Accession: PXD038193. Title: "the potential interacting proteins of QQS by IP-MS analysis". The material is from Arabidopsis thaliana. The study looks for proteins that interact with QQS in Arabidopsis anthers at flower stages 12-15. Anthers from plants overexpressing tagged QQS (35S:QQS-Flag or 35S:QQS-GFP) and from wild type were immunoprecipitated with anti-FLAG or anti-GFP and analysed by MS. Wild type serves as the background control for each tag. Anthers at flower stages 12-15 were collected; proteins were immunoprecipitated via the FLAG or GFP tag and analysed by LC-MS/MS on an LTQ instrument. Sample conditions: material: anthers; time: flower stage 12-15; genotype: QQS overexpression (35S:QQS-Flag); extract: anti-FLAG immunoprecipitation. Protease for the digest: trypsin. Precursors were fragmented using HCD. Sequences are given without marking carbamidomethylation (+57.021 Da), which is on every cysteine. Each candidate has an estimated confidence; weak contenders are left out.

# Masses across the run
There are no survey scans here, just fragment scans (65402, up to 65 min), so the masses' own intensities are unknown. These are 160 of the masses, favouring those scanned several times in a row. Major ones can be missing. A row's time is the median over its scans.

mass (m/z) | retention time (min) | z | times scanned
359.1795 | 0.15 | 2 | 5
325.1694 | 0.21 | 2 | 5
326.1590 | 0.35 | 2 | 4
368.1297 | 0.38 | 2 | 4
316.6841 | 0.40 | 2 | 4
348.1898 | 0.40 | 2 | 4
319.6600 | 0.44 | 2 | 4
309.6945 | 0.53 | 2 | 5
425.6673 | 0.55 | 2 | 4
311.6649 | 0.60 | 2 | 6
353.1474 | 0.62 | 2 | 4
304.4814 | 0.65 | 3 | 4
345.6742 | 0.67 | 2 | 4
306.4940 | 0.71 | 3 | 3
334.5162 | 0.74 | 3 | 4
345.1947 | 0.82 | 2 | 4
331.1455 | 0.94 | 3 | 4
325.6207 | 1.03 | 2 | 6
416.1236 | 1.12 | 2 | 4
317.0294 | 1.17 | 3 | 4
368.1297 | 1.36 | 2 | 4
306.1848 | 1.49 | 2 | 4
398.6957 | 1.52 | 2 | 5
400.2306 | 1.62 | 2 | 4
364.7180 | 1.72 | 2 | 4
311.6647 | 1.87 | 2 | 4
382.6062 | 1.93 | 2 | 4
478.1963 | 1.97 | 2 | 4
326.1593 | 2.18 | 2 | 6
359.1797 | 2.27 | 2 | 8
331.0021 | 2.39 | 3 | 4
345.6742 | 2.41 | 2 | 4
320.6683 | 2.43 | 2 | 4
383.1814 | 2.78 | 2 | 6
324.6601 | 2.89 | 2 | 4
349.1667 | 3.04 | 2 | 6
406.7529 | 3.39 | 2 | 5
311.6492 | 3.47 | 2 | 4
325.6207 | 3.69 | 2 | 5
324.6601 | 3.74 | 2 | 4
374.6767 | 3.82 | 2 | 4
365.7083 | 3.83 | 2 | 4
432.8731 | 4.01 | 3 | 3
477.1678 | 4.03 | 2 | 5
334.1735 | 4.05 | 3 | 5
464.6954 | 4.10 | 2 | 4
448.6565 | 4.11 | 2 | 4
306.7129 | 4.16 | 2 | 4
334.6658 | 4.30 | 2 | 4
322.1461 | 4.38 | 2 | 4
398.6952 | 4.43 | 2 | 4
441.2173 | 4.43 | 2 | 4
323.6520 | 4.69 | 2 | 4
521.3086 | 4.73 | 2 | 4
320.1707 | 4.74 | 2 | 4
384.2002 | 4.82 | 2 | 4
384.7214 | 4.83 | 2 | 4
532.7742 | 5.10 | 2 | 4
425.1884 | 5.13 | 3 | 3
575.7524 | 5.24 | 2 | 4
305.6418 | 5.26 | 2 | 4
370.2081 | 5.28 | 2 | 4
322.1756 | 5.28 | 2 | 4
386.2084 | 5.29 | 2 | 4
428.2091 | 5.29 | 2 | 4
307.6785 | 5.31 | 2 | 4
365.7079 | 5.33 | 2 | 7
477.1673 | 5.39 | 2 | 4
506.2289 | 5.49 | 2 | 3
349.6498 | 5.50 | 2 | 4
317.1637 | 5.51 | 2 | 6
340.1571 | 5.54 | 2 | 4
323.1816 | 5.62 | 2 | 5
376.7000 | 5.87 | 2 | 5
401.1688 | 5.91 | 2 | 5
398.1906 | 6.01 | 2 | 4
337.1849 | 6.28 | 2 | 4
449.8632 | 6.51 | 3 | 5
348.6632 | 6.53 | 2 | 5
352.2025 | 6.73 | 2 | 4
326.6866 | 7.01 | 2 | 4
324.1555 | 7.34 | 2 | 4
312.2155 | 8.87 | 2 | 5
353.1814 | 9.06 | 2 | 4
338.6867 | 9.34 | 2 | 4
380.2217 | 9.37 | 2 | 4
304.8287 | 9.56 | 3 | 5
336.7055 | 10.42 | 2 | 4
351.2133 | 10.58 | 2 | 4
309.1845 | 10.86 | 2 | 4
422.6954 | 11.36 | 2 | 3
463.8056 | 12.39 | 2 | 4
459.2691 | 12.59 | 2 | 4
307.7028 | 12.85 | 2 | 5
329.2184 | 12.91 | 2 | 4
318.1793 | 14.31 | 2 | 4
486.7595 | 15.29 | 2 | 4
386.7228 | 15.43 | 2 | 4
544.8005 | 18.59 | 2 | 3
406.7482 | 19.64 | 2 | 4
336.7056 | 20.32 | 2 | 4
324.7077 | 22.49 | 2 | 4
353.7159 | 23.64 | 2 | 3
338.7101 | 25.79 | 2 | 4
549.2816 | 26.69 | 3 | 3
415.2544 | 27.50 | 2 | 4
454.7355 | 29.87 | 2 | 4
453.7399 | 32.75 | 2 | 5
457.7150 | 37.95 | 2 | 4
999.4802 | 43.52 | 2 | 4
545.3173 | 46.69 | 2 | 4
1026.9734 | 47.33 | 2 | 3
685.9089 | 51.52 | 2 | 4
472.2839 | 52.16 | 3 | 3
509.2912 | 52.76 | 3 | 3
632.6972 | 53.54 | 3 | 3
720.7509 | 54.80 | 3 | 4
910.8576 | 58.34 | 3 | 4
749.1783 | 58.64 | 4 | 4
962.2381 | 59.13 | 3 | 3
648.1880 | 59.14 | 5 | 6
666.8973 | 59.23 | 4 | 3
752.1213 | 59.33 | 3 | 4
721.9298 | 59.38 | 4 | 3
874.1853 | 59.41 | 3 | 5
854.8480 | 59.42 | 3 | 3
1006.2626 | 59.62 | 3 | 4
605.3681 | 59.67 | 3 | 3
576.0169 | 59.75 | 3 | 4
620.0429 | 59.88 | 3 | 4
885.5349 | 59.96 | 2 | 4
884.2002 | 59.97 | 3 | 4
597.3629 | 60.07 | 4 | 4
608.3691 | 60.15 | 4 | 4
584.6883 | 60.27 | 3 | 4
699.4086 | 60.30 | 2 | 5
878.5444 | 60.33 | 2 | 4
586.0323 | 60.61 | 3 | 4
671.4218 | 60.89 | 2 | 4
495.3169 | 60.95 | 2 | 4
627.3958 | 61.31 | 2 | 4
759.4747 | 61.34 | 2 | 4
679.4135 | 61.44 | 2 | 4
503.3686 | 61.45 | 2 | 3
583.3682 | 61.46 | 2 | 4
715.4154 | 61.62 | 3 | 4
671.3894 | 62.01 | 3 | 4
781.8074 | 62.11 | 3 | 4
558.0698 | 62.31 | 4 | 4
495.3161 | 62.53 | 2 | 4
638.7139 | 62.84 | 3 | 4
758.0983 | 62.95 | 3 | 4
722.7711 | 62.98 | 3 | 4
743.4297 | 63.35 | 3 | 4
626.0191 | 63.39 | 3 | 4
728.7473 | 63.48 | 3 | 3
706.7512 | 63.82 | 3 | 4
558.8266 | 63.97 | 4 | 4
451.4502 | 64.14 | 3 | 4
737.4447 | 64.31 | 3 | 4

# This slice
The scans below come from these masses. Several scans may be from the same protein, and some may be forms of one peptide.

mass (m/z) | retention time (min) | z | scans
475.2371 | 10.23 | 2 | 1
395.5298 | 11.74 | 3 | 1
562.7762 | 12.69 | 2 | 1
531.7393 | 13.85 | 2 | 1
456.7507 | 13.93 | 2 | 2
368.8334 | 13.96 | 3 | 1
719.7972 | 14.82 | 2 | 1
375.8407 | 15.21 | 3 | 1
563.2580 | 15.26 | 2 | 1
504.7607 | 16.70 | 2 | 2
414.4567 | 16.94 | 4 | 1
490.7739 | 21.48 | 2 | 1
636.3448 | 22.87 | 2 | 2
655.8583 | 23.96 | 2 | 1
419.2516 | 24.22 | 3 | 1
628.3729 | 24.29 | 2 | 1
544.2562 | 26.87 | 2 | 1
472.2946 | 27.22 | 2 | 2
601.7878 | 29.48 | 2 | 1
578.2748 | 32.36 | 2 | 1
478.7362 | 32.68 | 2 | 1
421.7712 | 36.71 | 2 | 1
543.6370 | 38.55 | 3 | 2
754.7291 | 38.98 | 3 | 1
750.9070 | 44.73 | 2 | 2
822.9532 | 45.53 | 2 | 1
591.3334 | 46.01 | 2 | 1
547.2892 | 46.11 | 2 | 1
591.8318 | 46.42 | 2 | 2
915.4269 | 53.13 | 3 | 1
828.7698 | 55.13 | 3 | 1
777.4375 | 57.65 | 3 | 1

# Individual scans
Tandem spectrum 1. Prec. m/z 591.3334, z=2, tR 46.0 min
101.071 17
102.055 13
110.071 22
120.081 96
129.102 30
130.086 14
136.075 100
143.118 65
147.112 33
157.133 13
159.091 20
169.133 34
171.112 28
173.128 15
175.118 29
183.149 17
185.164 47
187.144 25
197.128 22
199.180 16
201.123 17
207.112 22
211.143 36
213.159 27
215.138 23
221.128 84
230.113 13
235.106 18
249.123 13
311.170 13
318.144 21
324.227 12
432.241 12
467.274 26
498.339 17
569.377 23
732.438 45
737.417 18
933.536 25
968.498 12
Likeliest peptide: TFPVNILYSK - 0.90
Peak assignments: 120.081 immonium F, 129.102 y_1-18, 130.086 y_1-17, 136.075 immonium Y, 147.112 y_1, 221.128 a_2, 249.123 b_2, 311.170 internal PVN, 467.274 y_8(2+), 737.417 y_6, 933.536 y_8

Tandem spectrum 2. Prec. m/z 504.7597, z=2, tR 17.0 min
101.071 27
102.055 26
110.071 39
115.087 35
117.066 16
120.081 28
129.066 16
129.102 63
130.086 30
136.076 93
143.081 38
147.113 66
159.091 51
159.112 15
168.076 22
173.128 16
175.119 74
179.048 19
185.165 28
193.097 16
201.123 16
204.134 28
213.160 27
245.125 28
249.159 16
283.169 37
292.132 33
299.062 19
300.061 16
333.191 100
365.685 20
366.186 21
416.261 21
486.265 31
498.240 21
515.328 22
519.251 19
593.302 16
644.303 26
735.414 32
Likeliest peptide: GSEGYVQIR - 0.95
Peak assignments: 101.071 immonium Q, 102.055 immonium E, 117.066 a_2, 136.076 immonium Y, 175.119 y_1, 416.261 y_3, 515.328 y_4, 735.414 y_6

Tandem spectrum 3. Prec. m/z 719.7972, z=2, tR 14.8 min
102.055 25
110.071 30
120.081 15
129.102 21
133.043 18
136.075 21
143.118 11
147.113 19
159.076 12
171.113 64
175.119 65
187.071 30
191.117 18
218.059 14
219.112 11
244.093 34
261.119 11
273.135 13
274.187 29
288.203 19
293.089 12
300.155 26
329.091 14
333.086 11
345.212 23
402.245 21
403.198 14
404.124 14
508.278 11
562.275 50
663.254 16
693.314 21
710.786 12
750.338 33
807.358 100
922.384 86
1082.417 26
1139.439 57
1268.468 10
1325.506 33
Likeliest peptide: IGEGCDGGMCQVR - 0.99
Peak assignments: 102.055 immonium E, 133.043 immonium C(cam), 143.118 a_2, 159.076 internal GE-28, 171.113 b_2, 175.119 y_1, 187.071 internal GE, 218.059 internal GC, 244.093 internal GEG, 274.187 y_2, 300.155 b_3, 333.086 internal GCD, 402.245 y_3, 404.124 internal GEGC, 562.275 y_4, 663.254 y_12(2+), 693.314 y_5, 710.786 prec-18(2+), 750.338 y_6, 807.358 y_7, 922.384 y_8, 1082.417 y_9, 1139.439 y_10, 1268.468 y_11, 1325.506 y_12

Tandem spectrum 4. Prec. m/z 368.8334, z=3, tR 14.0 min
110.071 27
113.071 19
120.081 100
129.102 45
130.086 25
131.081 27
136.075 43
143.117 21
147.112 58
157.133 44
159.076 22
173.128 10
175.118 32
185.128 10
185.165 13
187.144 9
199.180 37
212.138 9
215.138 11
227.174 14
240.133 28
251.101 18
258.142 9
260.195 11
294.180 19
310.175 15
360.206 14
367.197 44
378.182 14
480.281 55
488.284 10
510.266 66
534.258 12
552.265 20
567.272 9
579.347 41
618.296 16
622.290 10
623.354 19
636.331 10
Likeliest peptide: FDSHWQER - 0.90
Peak assignments: 110.071 immonium H, 120.081 immonium F, 175.118 y_1, 378.182 y_5(2+), 618.296 y_4

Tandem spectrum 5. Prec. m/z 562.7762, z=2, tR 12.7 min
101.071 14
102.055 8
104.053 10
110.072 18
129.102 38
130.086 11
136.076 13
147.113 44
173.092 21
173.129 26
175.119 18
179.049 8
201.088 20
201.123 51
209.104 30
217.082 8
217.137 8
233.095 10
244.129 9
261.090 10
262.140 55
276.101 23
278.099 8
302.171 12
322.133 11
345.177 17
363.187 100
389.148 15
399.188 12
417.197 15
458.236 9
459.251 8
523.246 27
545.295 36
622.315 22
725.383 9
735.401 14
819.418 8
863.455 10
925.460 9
Likeliest peptide: MEQLVSSSSR at M+1 - 0.99
Peak assignments: 101.071 immonium Q, 102.055 immonium E, 104.053 immonium M, 175.119 y_1, 233.095 a_2, 261.090 b_2, 389.148 b_3, 523.246 y_5, 622.315 y_6, 735.401 y_7, 863.455 y_8

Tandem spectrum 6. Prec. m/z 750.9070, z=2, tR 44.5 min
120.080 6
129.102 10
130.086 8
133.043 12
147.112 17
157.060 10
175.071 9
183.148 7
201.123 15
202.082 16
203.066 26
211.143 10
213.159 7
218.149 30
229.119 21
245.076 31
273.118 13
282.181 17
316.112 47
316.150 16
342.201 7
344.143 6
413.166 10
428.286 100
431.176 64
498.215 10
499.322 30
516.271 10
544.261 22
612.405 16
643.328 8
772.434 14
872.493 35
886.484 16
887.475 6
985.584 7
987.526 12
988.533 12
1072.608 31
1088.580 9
Likeliest peptide: DEAISIGTQALNLR - 0.90
Peak assignments: 245.076 b_2, 316.112 b_3, 498.215 b_5-18, 872.493 y_8, 985.584 y_9, 1072.608 y_10
Apparently also in the isolation window: SDLDIVSNASCTTNCLAPLAK [z=3] - 147.112 y_1, 203.066 b_2, 218.149 y_2, 316.150 b_3, 428.286 y_4, 431.176 b_4, 499.322 y_5, 544.261 b_5, 612.405 y_6, 643.328 b_6, 772.434 y_7, 886.484 y_8, 987.526 y_9, 1088.580 y_10

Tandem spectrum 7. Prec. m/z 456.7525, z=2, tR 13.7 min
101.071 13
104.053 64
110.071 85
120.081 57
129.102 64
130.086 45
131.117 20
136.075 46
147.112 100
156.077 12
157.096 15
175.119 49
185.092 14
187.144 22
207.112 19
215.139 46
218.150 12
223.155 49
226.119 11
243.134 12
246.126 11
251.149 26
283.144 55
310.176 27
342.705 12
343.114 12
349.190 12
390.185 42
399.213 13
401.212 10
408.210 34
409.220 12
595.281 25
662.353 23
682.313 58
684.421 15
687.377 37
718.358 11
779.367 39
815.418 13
Likeliest peptide: HILAEMAK - 0.99
Peak assignments: 104.053 immonium M, 110.071 immonium H, 129.102 y_1-18, 130.086 y_1-17, 147.112 y_1, 218.150 y_2, 223.155 a_2, 251.149 b_2, 349.190 y_3, 662.353 y_6

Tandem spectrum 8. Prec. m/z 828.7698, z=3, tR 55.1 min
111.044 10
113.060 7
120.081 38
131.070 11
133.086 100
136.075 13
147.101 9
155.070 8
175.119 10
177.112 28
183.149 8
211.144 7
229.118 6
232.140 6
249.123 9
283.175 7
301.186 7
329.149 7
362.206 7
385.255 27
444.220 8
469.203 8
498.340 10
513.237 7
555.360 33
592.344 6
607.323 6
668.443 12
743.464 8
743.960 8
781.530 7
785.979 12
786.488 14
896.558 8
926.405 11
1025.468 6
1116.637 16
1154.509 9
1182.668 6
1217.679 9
Likeliest peptide: NPQEPSCLVELTGYDLIGLPLR - 0.99
Peak assignments: 136.075 immonium Y, 175.119 y_1, 385.255 y_3, 469.203 b_4, 498.340 y_4, 555.360 y_5, 668.443 y_6, 781.530 y_7, 896.558 y_8, 926.405 b_8, 1025.468 b_9, 1116.637 y_10, 1154.509 b_10, 1217.679 y_11

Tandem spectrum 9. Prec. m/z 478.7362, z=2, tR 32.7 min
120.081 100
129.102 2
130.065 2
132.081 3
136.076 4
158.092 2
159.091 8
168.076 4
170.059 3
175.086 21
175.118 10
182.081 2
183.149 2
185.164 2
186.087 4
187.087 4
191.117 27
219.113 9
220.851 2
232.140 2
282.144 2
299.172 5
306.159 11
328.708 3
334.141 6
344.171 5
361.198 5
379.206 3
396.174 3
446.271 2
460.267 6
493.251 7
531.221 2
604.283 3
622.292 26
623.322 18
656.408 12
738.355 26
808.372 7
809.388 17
Likeliest peptide: FADYVWR - 0.99
Peak assignments: 120.081 immonium F, 136.076 immonium Y, 158.092 y_1-17, 159.091 immonium W, 175.118 y_1, 191.117 a_2, 219.113 b_2, 334.141 b_3, 344.171 y_2-17, 361.198 y_2, 460.267 y_3, 623.322 y_4, 738.355 y_5, 809.388 y_6

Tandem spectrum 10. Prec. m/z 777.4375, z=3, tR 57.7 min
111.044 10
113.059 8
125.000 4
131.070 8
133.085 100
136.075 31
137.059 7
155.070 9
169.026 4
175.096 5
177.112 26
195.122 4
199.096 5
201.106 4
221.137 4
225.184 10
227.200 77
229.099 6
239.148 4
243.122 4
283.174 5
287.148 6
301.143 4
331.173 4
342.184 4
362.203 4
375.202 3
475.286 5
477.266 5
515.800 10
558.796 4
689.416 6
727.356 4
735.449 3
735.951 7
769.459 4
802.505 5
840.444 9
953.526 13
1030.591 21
Likeliest peptide: SPLSVNEIIYALPMLTILTNK - 0.90
Peak assignments: 136.075 immonium Y, 342.184 internal LPM, 362.203 y_3, 475.286 y_4, 515.800 y_9(2+), 689.416 y_6, 727.356 b_7, 802.505 y_7, 840.444 b_8, 953.526 b_9, 1030.591 y_9

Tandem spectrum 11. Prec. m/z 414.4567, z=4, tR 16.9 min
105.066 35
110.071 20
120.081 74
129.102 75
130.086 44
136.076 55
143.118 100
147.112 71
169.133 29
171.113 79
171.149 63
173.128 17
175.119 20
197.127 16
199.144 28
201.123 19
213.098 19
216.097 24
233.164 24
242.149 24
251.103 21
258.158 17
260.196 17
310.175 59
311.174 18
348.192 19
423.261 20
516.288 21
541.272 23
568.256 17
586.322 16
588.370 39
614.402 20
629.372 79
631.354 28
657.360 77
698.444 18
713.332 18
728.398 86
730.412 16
Likeliest peptide: LSCGTGGM[+15.9949]HHDLLLK - 0.60 / another sequence or form - 0.40
Peak assignments: 110.071 immonium H, 129.102 y_1-18, 130.086 y_1-17, 147.112 y_1, 173.128 a_2, 201.123 b_2, 260.196 y_2

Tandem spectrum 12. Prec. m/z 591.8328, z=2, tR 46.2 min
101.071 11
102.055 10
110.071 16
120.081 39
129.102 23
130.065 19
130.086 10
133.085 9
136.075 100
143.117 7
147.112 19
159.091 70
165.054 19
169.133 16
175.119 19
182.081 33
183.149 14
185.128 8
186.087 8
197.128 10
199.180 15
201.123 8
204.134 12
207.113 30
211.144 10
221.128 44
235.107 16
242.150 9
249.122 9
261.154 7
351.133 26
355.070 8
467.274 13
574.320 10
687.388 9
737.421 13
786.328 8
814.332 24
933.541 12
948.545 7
Likeliest peptide: TFPVNILYSK at M+1 - 0.50 / another sequence or form - 0.50
Peak assignments: 120.081 immonium F, 129.102 y_1-18, 130.086 y_1-17, 136.075 immonium Y, 147.112 y_1, 221.128 a_2, 249.122 b_2, 467.274 y_8(2+), 737.421 y_6, 933.541 y_8

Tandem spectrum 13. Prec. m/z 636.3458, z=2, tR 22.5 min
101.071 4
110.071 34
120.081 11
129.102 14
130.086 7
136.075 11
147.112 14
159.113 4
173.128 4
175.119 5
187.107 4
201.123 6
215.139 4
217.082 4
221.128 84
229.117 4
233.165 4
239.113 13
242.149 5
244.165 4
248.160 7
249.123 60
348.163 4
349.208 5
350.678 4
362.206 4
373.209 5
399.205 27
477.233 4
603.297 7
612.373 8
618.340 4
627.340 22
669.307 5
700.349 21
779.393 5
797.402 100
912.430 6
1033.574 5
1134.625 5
Likeliest peptide: HTELVTELTTK - 0.99
Peak assignments: 110.071 immonium H, 129.102 y_1-18, 130.086 y_1-17, 147.112 y_1, 239.113 b_2, 248.160 y_2, 349.208 y_3, 627.340 prec-18(2+), 1033.574 y_9, 1134.625 y_10
Apparently also in the isolation window: TFIDPPPTEEK [z=2] - 249.123 b_2, 362.206 b_3, 477.233 b_4, 603.297 y_5, 700.349 y_6, 797.402 y_7, 912.430 y_8

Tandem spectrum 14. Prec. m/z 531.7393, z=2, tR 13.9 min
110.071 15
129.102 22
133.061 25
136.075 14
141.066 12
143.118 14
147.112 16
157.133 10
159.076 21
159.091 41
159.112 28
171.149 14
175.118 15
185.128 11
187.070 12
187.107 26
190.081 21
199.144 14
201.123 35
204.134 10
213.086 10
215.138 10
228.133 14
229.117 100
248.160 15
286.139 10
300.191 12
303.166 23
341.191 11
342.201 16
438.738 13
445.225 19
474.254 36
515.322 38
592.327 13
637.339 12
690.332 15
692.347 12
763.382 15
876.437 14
Likeliest peptide: GEWTDPETK - 0.99
Peak assignments: 129.102 y_1-18, 147.112 y_1, 159.076 a_2, 159.091 immonium W, 187.070 b_2, 229.117 y_4-17(2+), 248.160 y_2, 286.139 y_5-18(2+), 474.254 y_4, 690.332 y_6

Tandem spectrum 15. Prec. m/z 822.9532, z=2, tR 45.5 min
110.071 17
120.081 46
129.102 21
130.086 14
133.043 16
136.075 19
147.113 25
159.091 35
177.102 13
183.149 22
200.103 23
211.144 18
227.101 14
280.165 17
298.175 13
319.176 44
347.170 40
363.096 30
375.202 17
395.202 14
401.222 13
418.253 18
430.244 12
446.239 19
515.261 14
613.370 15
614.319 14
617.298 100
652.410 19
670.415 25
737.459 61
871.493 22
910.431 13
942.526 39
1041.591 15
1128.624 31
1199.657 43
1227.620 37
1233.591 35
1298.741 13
Likeliest peptide: AAGFVASVASNPVDVIK - 0.99
Peak assignments: 120.081 immonium F, 129.102 y_1-18, 130.086 y_1-17, 147.113 y_1, 200.103 b_3, 319.176 a_4, 347.170 b_4, 375.202 internal AGFV, 446.239 b_5, 652.410 y_6-18, 670.415 y_6, 871.493 y_8, 942.526 y_9, 1041.591 y_10, 1128.624 y_11, 1199.657 y_12, 1298.741 y_13

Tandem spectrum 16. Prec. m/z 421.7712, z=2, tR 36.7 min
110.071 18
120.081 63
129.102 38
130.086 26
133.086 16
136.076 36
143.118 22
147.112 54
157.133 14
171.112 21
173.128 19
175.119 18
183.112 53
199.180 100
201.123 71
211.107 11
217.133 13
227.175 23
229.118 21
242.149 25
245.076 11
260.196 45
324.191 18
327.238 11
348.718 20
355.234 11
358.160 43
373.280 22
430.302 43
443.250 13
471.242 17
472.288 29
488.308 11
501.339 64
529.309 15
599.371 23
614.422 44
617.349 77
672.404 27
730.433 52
Likeliest peptide: EVLAGLLK - 0.95
Peak assignments: 129.102 y_1-18, 130.086 y_1-17, 147.112 y_1, 201.123 a_2, 211.107 b_2-18, 229.118 b_2, 242.149 internal LAG, 260.196 y_2, 324.191 b_3-18, 355.234 internal LAGL, 373.280 y_3, 430.302 y_4, 501.339 y_5, 614.422 y_6

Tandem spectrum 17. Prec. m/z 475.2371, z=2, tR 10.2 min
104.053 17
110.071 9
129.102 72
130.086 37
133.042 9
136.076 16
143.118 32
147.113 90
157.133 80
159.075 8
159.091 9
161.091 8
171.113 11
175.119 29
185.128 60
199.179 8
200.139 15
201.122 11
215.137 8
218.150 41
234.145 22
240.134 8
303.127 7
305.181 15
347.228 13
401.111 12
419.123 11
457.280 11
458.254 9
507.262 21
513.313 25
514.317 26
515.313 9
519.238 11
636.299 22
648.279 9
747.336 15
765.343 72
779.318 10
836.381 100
Likeliest peptide: IAEECLSK - 0.99
Peak assignments: 129.102 y_1-18, 130.086 y_1-17, 133.042 immonium C(cam), 147.113 y_1, 157.133 a_2, 185.128 b_2, 201.122 internal LS, 234.145 y_2, 347.228 y_3, 401.111 internal EEC-18, 419.123 internal EEC, 507.262 y_4, 636.299 y_5, 747.336 y_6-18, 765.343 y_6, 836.381 y_7

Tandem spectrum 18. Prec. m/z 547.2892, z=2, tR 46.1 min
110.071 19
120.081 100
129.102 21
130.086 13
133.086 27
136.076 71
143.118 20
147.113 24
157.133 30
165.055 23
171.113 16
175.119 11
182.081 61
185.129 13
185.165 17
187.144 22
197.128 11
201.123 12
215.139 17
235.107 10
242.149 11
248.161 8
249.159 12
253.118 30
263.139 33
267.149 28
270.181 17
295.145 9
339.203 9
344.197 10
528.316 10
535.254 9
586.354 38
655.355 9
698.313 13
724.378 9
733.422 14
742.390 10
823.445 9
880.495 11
Likeliest peptide: FSLHGLSVAY - 0.99
Peak assignments: 110.071 immonium H, 120.081 immonium F, 136.076 immonium Y, 182.081 y_1, 235.107 b_2, 253.118 y_2, 655.355 b_6, 724.378 b_7-18, 742.390 b_7, 823.445 b_8-18

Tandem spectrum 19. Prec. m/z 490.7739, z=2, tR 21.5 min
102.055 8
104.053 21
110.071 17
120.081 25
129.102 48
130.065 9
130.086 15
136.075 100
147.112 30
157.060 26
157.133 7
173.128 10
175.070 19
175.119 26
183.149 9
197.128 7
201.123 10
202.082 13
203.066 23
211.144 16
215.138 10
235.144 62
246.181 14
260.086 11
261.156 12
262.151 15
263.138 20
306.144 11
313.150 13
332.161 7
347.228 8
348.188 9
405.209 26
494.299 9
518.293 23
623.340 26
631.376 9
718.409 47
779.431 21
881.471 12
Likeliest peptide: VYSLIGSGGK - 0.99
Peak assignments: 129.102 y_1-18, 130.086 y_1-17, 136.075 immonium Y, 147.112 y_1, 173.128 internal SL-28, 201.123 internal SL, 202.082 internal GSG, 235.144 a_2, 261.156 y_3, 263.138 b_2, 332.161 b_3-18, 348.188 y_4, 405.209 y_5, 518.293 y_6, 631.376 y_7, 718.409 y_8, 881.471 y_9

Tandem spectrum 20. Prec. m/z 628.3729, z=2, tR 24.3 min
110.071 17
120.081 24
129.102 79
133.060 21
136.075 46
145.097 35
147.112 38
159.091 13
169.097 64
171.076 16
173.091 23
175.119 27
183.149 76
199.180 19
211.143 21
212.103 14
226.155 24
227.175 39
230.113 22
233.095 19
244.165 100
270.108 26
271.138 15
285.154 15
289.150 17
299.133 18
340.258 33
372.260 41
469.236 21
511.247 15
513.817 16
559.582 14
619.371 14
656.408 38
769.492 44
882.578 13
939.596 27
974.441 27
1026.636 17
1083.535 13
Likeliest peptide: AGTSGLLNAVKPK - 0.99
Peak assignments: 129.102 y_1-18, 147.112 y_1, 212.103 b_3-18, 226.155 y_2-18, 230.113 b_3, 244.165 y_2, 285.154 internal NAV, 299.133 b_4-18, 372.260 y_3, 469.236 b_6-18, 513.817 y_10(2+), 619.371 prec-18(2+), 656.408 y_6, 769.492 y_7, 882.578 y_8, 939.596 y_9, 1026.636 y_10

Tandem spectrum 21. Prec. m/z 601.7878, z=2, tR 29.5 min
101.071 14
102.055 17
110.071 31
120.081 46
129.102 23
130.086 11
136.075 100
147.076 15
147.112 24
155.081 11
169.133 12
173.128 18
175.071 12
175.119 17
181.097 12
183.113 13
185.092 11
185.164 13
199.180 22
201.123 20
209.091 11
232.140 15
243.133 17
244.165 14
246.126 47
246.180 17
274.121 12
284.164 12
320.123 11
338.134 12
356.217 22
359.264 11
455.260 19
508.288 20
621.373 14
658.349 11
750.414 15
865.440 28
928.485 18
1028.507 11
Likeliest peptide: SSYDELYIGR - 0.99
Peak assignments: 102.055 immonium E, 136.075 immonium Y, 147.076 a_2, 175.071 b_2, 175.119 y_1, 232.140 y_2, 320.123 b_3-18, 338.134 b_3, 508.288 y_4, 621.373 y_5, 750.414 y_6, 865.440 y_7, 1028.507 y_8

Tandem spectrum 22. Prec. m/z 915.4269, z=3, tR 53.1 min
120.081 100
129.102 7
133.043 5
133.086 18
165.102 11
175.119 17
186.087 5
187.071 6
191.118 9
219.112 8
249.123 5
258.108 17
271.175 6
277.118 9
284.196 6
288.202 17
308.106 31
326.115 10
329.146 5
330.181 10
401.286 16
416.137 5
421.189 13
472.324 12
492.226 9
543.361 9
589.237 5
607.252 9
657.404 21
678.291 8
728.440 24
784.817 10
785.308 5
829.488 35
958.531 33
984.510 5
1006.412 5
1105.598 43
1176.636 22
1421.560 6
Likeliest peptide: FCLADAGDGVDDANFAFETANAAILR - 0.99
Peak assignments: 120.081 immonium F, 133.043 immonium C(cam), 175.119 y_1, 186.087 internal AN, 187.071 internal AD, 191.118 internal FA-28, 219.112 internal FA, 249.123 internal FE-28, 258.108 internal ADA, 271.175 y_2-17, 277.118 internal FE, 288.202 y_2, 308.106 b_2, 329.146 internal GDGV, 401.286 y_3, 421.189 b_3, 472.324 y_4, 492.226 b_4, 543.361 y_5, 589.237 b_5-18, 607.252 b_5, 657.404 y_6, 678.291 b_6, 728.440 y_7, 829.488 y_8, 958.531 y_9, 1105.598 y_10, 1176.636 y_11, 1421.560 b_14

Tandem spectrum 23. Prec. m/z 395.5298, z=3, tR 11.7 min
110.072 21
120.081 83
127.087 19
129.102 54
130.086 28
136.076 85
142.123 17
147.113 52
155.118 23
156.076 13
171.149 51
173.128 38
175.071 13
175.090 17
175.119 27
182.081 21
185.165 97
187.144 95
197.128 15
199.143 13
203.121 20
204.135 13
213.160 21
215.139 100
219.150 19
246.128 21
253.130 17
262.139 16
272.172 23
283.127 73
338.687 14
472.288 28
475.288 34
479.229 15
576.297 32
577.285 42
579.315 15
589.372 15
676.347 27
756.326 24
Likeliest peptide: VVVMDEAHER - 0.65 / another sequence or form - 0.35
Peak assignments: 110.072 immonium H, 171.149 a_2, 175.119 y_1, 199.143 b_2, 756.326 y_6

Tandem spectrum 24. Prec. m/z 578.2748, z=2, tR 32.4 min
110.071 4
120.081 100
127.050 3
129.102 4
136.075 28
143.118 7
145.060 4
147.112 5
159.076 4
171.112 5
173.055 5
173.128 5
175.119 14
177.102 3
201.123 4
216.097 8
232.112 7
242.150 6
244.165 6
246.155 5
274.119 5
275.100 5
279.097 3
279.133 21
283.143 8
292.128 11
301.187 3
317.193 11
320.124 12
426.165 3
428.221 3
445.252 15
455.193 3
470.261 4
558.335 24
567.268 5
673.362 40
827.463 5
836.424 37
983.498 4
Likeliest peptide: N[+0.9840]GFYDLQAAR - 0.98
Peak assignments: 120.081 immonium F, 136.075 immonium Y, 145.060 a_2, 173.055 b_2, 175.119 y_1, 242.150 internal LQ, 246.155 y_2, 279.097 internal YD, 292.128 a_3, 317.193 y_3, 320.124 b_3, 426.165 internal FYD, 428.221 y_4-17, 445.252 y_4, 558.335 y_5, 673.362 y_6, 836.424 y_7, 983.498 y_8

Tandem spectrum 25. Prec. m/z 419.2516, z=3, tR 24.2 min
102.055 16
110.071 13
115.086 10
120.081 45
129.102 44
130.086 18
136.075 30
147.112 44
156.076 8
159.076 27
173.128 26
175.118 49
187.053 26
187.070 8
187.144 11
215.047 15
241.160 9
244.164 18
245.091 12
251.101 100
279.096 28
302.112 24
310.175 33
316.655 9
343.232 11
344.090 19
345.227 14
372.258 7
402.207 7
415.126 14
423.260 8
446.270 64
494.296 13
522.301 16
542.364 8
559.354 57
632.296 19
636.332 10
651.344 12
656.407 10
The same neutral mass as scan 20, in a different charge state and at about the same time. The peaks in common include scan 20's y_1, y_2, y_3 and y_6.
Likeliest peptide: AGTSGLLNAVKPK - 0.90
Peak assignments: 129.102 y_1-18, 130.086 y_1-17, 147.112 y_1, 244.164 y_2, 372.258 y_3, 542.364 y_5, 656.407 y_6

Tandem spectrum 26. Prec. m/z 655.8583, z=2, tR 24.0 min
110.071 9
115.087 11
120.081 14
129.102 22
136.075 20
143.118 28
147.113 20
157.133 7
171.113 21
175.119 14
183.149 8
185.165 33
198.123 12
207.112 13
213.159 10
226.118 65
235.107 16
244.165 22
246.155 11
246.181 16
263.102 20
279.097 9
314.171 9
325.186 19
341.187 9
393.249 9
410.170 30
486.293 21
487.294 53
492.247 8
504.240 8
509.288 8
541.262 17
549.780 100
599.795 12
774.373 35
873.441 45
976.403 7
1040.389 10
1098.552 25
Likeliest peptide: VIPQVGNVEEAR - 0.99
Peak assignments: 175.119 y_1, 185.165 a_2, 213.159 b_2, 246.155 y_2, 325.186 internal PQV, 492.247 y_9-18(2+), 504.240 y_4, 541.262 y_10-17(2+), 549.780 y_10(2+), 774.373 y_7, 873.441 y_8, 1098.552 y_10

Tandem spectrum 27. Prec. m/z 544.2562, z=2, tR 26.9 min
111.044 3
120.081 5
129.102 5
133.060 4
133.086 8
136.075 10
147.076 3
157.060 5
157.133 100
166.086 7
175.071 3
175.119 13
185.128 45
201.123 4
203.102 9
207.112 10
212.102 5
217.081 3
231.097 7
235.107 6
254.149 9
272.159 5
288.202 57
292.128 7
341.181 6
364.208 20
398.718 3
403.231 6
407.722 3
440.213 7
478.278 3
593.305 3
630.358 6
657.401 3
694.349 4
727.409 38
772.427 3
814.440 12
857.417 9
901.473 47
Likeliest peptide: TEYTDVFGR - 0.90
Peak assignments: 120.081 immonium F, 136.075 immonium Y, 175.119 y_1, 203.102 a_2, 231.097 b_2, 478.278 y_4, 593.305 y_5, 694.349 y_6, 857.417 y_7
Apparently also in the isolation window: ALSSPNLDIR [z=2] - 185.128 b_2, 272.159 b_3, 288.202 y_2, 403.231 y_3, 630.358 y_5, 727.409 y_6, 814.440 y_7, 901.473 y_8

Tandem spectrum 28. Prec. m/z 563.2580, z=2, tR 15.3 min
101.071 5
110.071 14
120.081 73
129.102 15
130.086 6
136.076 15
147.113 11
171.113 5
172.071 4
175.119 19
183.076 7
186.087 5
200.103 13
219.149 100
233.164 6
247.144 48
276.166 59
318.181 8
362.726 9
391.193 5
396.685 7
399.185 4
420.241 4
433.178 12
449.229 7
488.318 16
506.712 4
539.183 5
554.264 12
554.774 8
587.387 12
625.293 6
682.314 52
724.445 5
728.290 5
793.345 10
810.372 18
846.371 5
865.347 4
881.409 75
Likeliest peptide: IFHDGDMYK - 0.75 / another sequence or form - 0.25
Peak assignments: 110.071 immonium H, 120.081 immonium F, 129.102 y_1-18, 130.086 y_1-17, 136.076 immonium Y, 147.113 y_1, 233.164 a_2, 433.178 y_7(2+), 506.712 y_8(2+), 728.290 y_6, 865.347 y_7

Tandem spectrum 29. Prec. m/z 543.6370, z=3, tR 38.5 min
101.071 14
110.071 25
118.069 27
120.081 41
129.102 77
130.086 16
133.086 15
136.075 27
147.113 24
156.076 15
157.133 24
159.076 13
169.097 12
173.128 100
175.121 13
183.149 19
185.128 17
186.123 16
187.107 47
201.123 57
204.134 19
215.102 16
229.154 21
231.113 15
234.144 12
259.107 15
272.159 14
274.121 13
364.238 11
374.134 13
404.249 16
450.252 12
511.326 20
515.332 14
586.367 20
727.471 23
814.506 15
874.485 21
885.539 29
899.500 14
Likeliest peptide: KDEAISIGTQALNLR - 0.60 / another sequence or form - 0.40
Peak assignments: 101.071 immonium Q, 175.121 y_1, 515.332 y_4, 586.367 y_5

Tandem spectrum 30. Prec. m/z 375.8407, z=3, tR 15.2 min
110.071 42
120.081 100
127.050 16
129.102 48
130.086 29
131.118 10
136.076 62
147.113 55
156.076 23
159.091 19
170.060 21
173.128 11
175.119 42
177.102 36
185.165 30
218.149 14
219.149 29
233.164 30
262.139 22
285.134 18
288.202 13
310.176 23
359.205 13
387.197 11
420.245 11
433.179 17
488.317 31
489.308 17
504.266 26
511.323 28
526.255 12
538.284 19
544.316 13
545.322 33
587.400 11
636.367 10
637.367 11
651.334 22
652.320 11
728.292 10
Likeliest peptide: IFHDGDMYK - 0.98
Peak assignments: 110.071 immonium H, 120.081 immonium F, 129.102 y_1-18, 130.086 y_1-17, 136.076 immonium Y, 147.113 y_1, 233.164 a_2, 310.176 y_2, 433.179 y_7(2+), 728.292 y_6

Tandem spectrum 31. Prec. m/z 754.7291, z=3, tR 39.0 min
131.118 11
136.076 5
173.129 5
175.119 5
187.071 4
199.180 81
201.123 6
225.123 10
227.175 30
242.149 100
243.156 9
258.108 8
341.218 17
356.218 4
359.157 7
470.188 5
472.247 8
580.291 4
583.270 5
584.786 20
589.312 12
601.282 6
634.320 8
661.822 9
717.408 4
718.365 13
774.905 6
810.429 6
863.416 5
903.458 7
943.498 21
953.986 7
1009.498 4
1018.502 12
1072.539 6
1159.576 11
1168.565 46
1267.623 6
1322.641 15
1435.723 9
Likeliest peptide: LIETGEAIIYSEPEKPVMSR - 0.99
Peak assignments: 136.076 immonium Y, 175.119 y_1, 187.071 internal GE, 199.180 a_2, 227.175 b_2, 258.108 internal GEA, 356.218 b_3, 359.157 internal TGEA, 580.291 y_10(2+), 589.312 y_5, 661.822 y_11(2+), 717.408 y_6, 718.365 y_12(2+), 774.905 y_13(2+), 810.429 y_14(2+), 903.458 y_16(2+), 943.498 y_8, 953.986 y_17(2+), 1009.498 y_18-18(2+), 1018.502 y_18(2+), 1072.539 y_9, 1159.576 y_10, 1322.641 y_11, 1435.723 y_12

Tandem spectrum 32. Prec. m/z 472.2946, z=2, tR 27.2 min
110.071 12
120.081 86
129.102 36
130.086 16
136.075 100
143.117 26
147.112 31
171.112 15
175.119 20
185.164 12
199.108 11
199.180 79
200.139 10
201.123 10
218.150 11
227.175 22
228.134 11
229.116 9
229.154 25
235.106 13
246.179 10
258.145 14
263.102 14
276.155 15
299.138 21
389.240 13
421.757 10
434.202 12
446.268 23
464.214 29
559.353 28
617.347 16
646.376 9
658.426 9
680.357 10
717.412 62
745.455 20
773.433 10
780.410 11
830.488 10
Likeliest peptide: IIASIGLEK - 0.99
Peak assignments: 129.102 y_1-18, 130.086 y_1-17, 147.112 y_1, 199.180 a_2, 227.175 b_2, 258.145 y_2-18, 276.155 y_2, 389.240 y_3, 646.376 y_6, 717.412 y_7, 830.488 y_8

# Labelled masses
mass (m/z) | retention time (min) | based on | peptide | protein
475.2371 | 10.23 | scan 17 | IAEECLSK | At1g09620
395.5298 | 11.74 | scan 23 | VVVMDEAHER (uncertain) | CUV, if the peptide is right
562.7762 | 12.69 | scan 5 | MEQLVSSSSR at M+1 | CUV
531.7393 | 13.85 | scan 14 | GEWTDPETK | PUMP5
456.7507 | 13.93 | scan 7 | HILAEMAK | PNP1
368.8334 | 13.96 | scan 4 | FDSHWQER | SE
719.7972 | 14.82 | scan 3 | IGEGCDGGMCQVR | SAC9
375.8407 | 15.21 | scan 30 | IFHDGDMYK | At1g09620
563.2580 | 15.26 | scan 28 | IFHDGDMYK (uncertain) | At1g09620, if the peptide is right
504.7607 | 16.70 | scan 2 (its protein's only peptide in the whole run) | GSEGYVQIR | hypothetical protein (A0A7G2FCF7) (rests on one peptide)
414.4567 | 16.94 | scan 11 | LSCGTGGM[+15.9949]HHDLLLK (uncertain) | At1g09620, if the peptide is right
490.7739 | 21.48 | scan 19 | VYSLIGSGGK | PNP1
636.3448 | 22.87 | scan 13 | HTELVTELTTK | SE
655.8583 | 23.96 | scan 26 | VIPQVGNVEEAR | Uncharacterized protein (A0A654GDX4)
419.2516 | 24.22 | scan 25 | AGTSGLLNAVKPK | UCRY
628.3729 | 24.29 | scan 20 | AGTSGLLNAVKPK | UCRY
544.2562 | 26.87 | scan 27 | TEYTDVFGR | Uncharacterized protein (A0A654GDX4)
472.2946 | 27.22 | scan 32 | IIASIGLEK | SAC9
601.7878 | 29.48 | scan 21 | SSYDELYIGR | SAC9
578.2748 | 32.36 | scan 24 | N[+0.9840]GFYDLQAAR | At1g09620
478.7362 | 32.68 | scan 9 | FADYVWR | At1g09620
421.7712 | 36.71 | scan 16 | EVLAGLLK | At5g56900
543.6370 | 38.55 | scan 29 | KDEAISIGTQALNLR (uncertain) | At1g09620, if the peptide is right
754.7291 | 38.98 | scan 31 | LIETGEAIIYSEPEKPVMSR | At1g09620
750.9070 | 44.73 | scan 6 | DEAISIGTQALNLR | At1g09620
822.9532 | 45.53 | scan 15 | AAGFVASVASNPVDVIK | PUMP5 (or a close relative)
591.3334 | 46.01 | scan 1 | TFPVNILYSK | CUV
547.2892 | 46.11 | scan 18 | FSLHGLSVAY | At5g56900
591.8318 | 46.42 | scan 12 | TFPVNILYSK at M+1 (only a guess) | CUV, if the peptide is right
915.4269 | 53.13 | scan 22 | FCLADAGDGVDDANFAFETANAAILR | At1g09620
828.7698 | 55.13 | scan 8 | NPQEPSCLVELTGYDLIGLPLR | At1g09620
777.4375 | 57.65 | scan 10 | SPLSVNEIIYALPMLTILTNK | At1g09620

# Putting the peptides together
- Scans 1 and 5: 2 peptides of Pre-mRNA-splicing factor ATP-dependent RNA helicase DEAH7 (CUV, F4K2E9). These scans cover residues 734-743 and 790-799 of its 1255 residues. Scans 12 and 23 may belong here too.
- Scans 3, 21 and 32: 3 peptides of Probable phosphoinositide phosphatase SAC9 (SAC9, Q7XZU0). These scans cover residues 1022-1031, 1051-1059 and 1073-1085 of its 1630 residues.
- Scans 4 and 13: 2 peptides of Serrate RNA effector molecule (SE, Q9ZVD0). These scans cover residues 451-458 and 523-533 of its 720 residues.
- Scans 6, 8, 9, 10, 17, 22, 24, 30 and 31: 9 peptides of Leucine--tRNA ligase, cytoplasmic (At1g09620, F4I116). These scans cover residues 346-388, 501-520, 545-552, 612-620, 740-765, 822-831, 866-872 and 1008-1021 of its 1091 residues. Scans 11, 28 and 29 may belong here too.
- Scans 7 and 19: 2 peptides of Polyribonucleotide nucleotidyltransferase 1, chloroplastic (PNP1, Q8GZQ3). These scans cover residues 671-678 and 704-713 of its 922 residues.
- Scans 14 and 15: 2 peptides of Mitochondrial uncoupling protein 5 (PUMP5, Q9SJY5). These scans cover residues 107-115 and 228-244 of its 313 residues. 1 of the peptides could also come from a close relative.
- Scans 16 and 18: 2 peptides of Zinc finger CCCH domain-containing protein 64 (At5g56900, Q84WU9). These scans cover residues 112-121 and 554-561 of its 596 residues.
- Scans 26 and 27: 2 peptides of Uncharacterized protein (At5g64250, A0A654GDX4). These scans cover residues 111-122 and 218-226 of its 333 residues.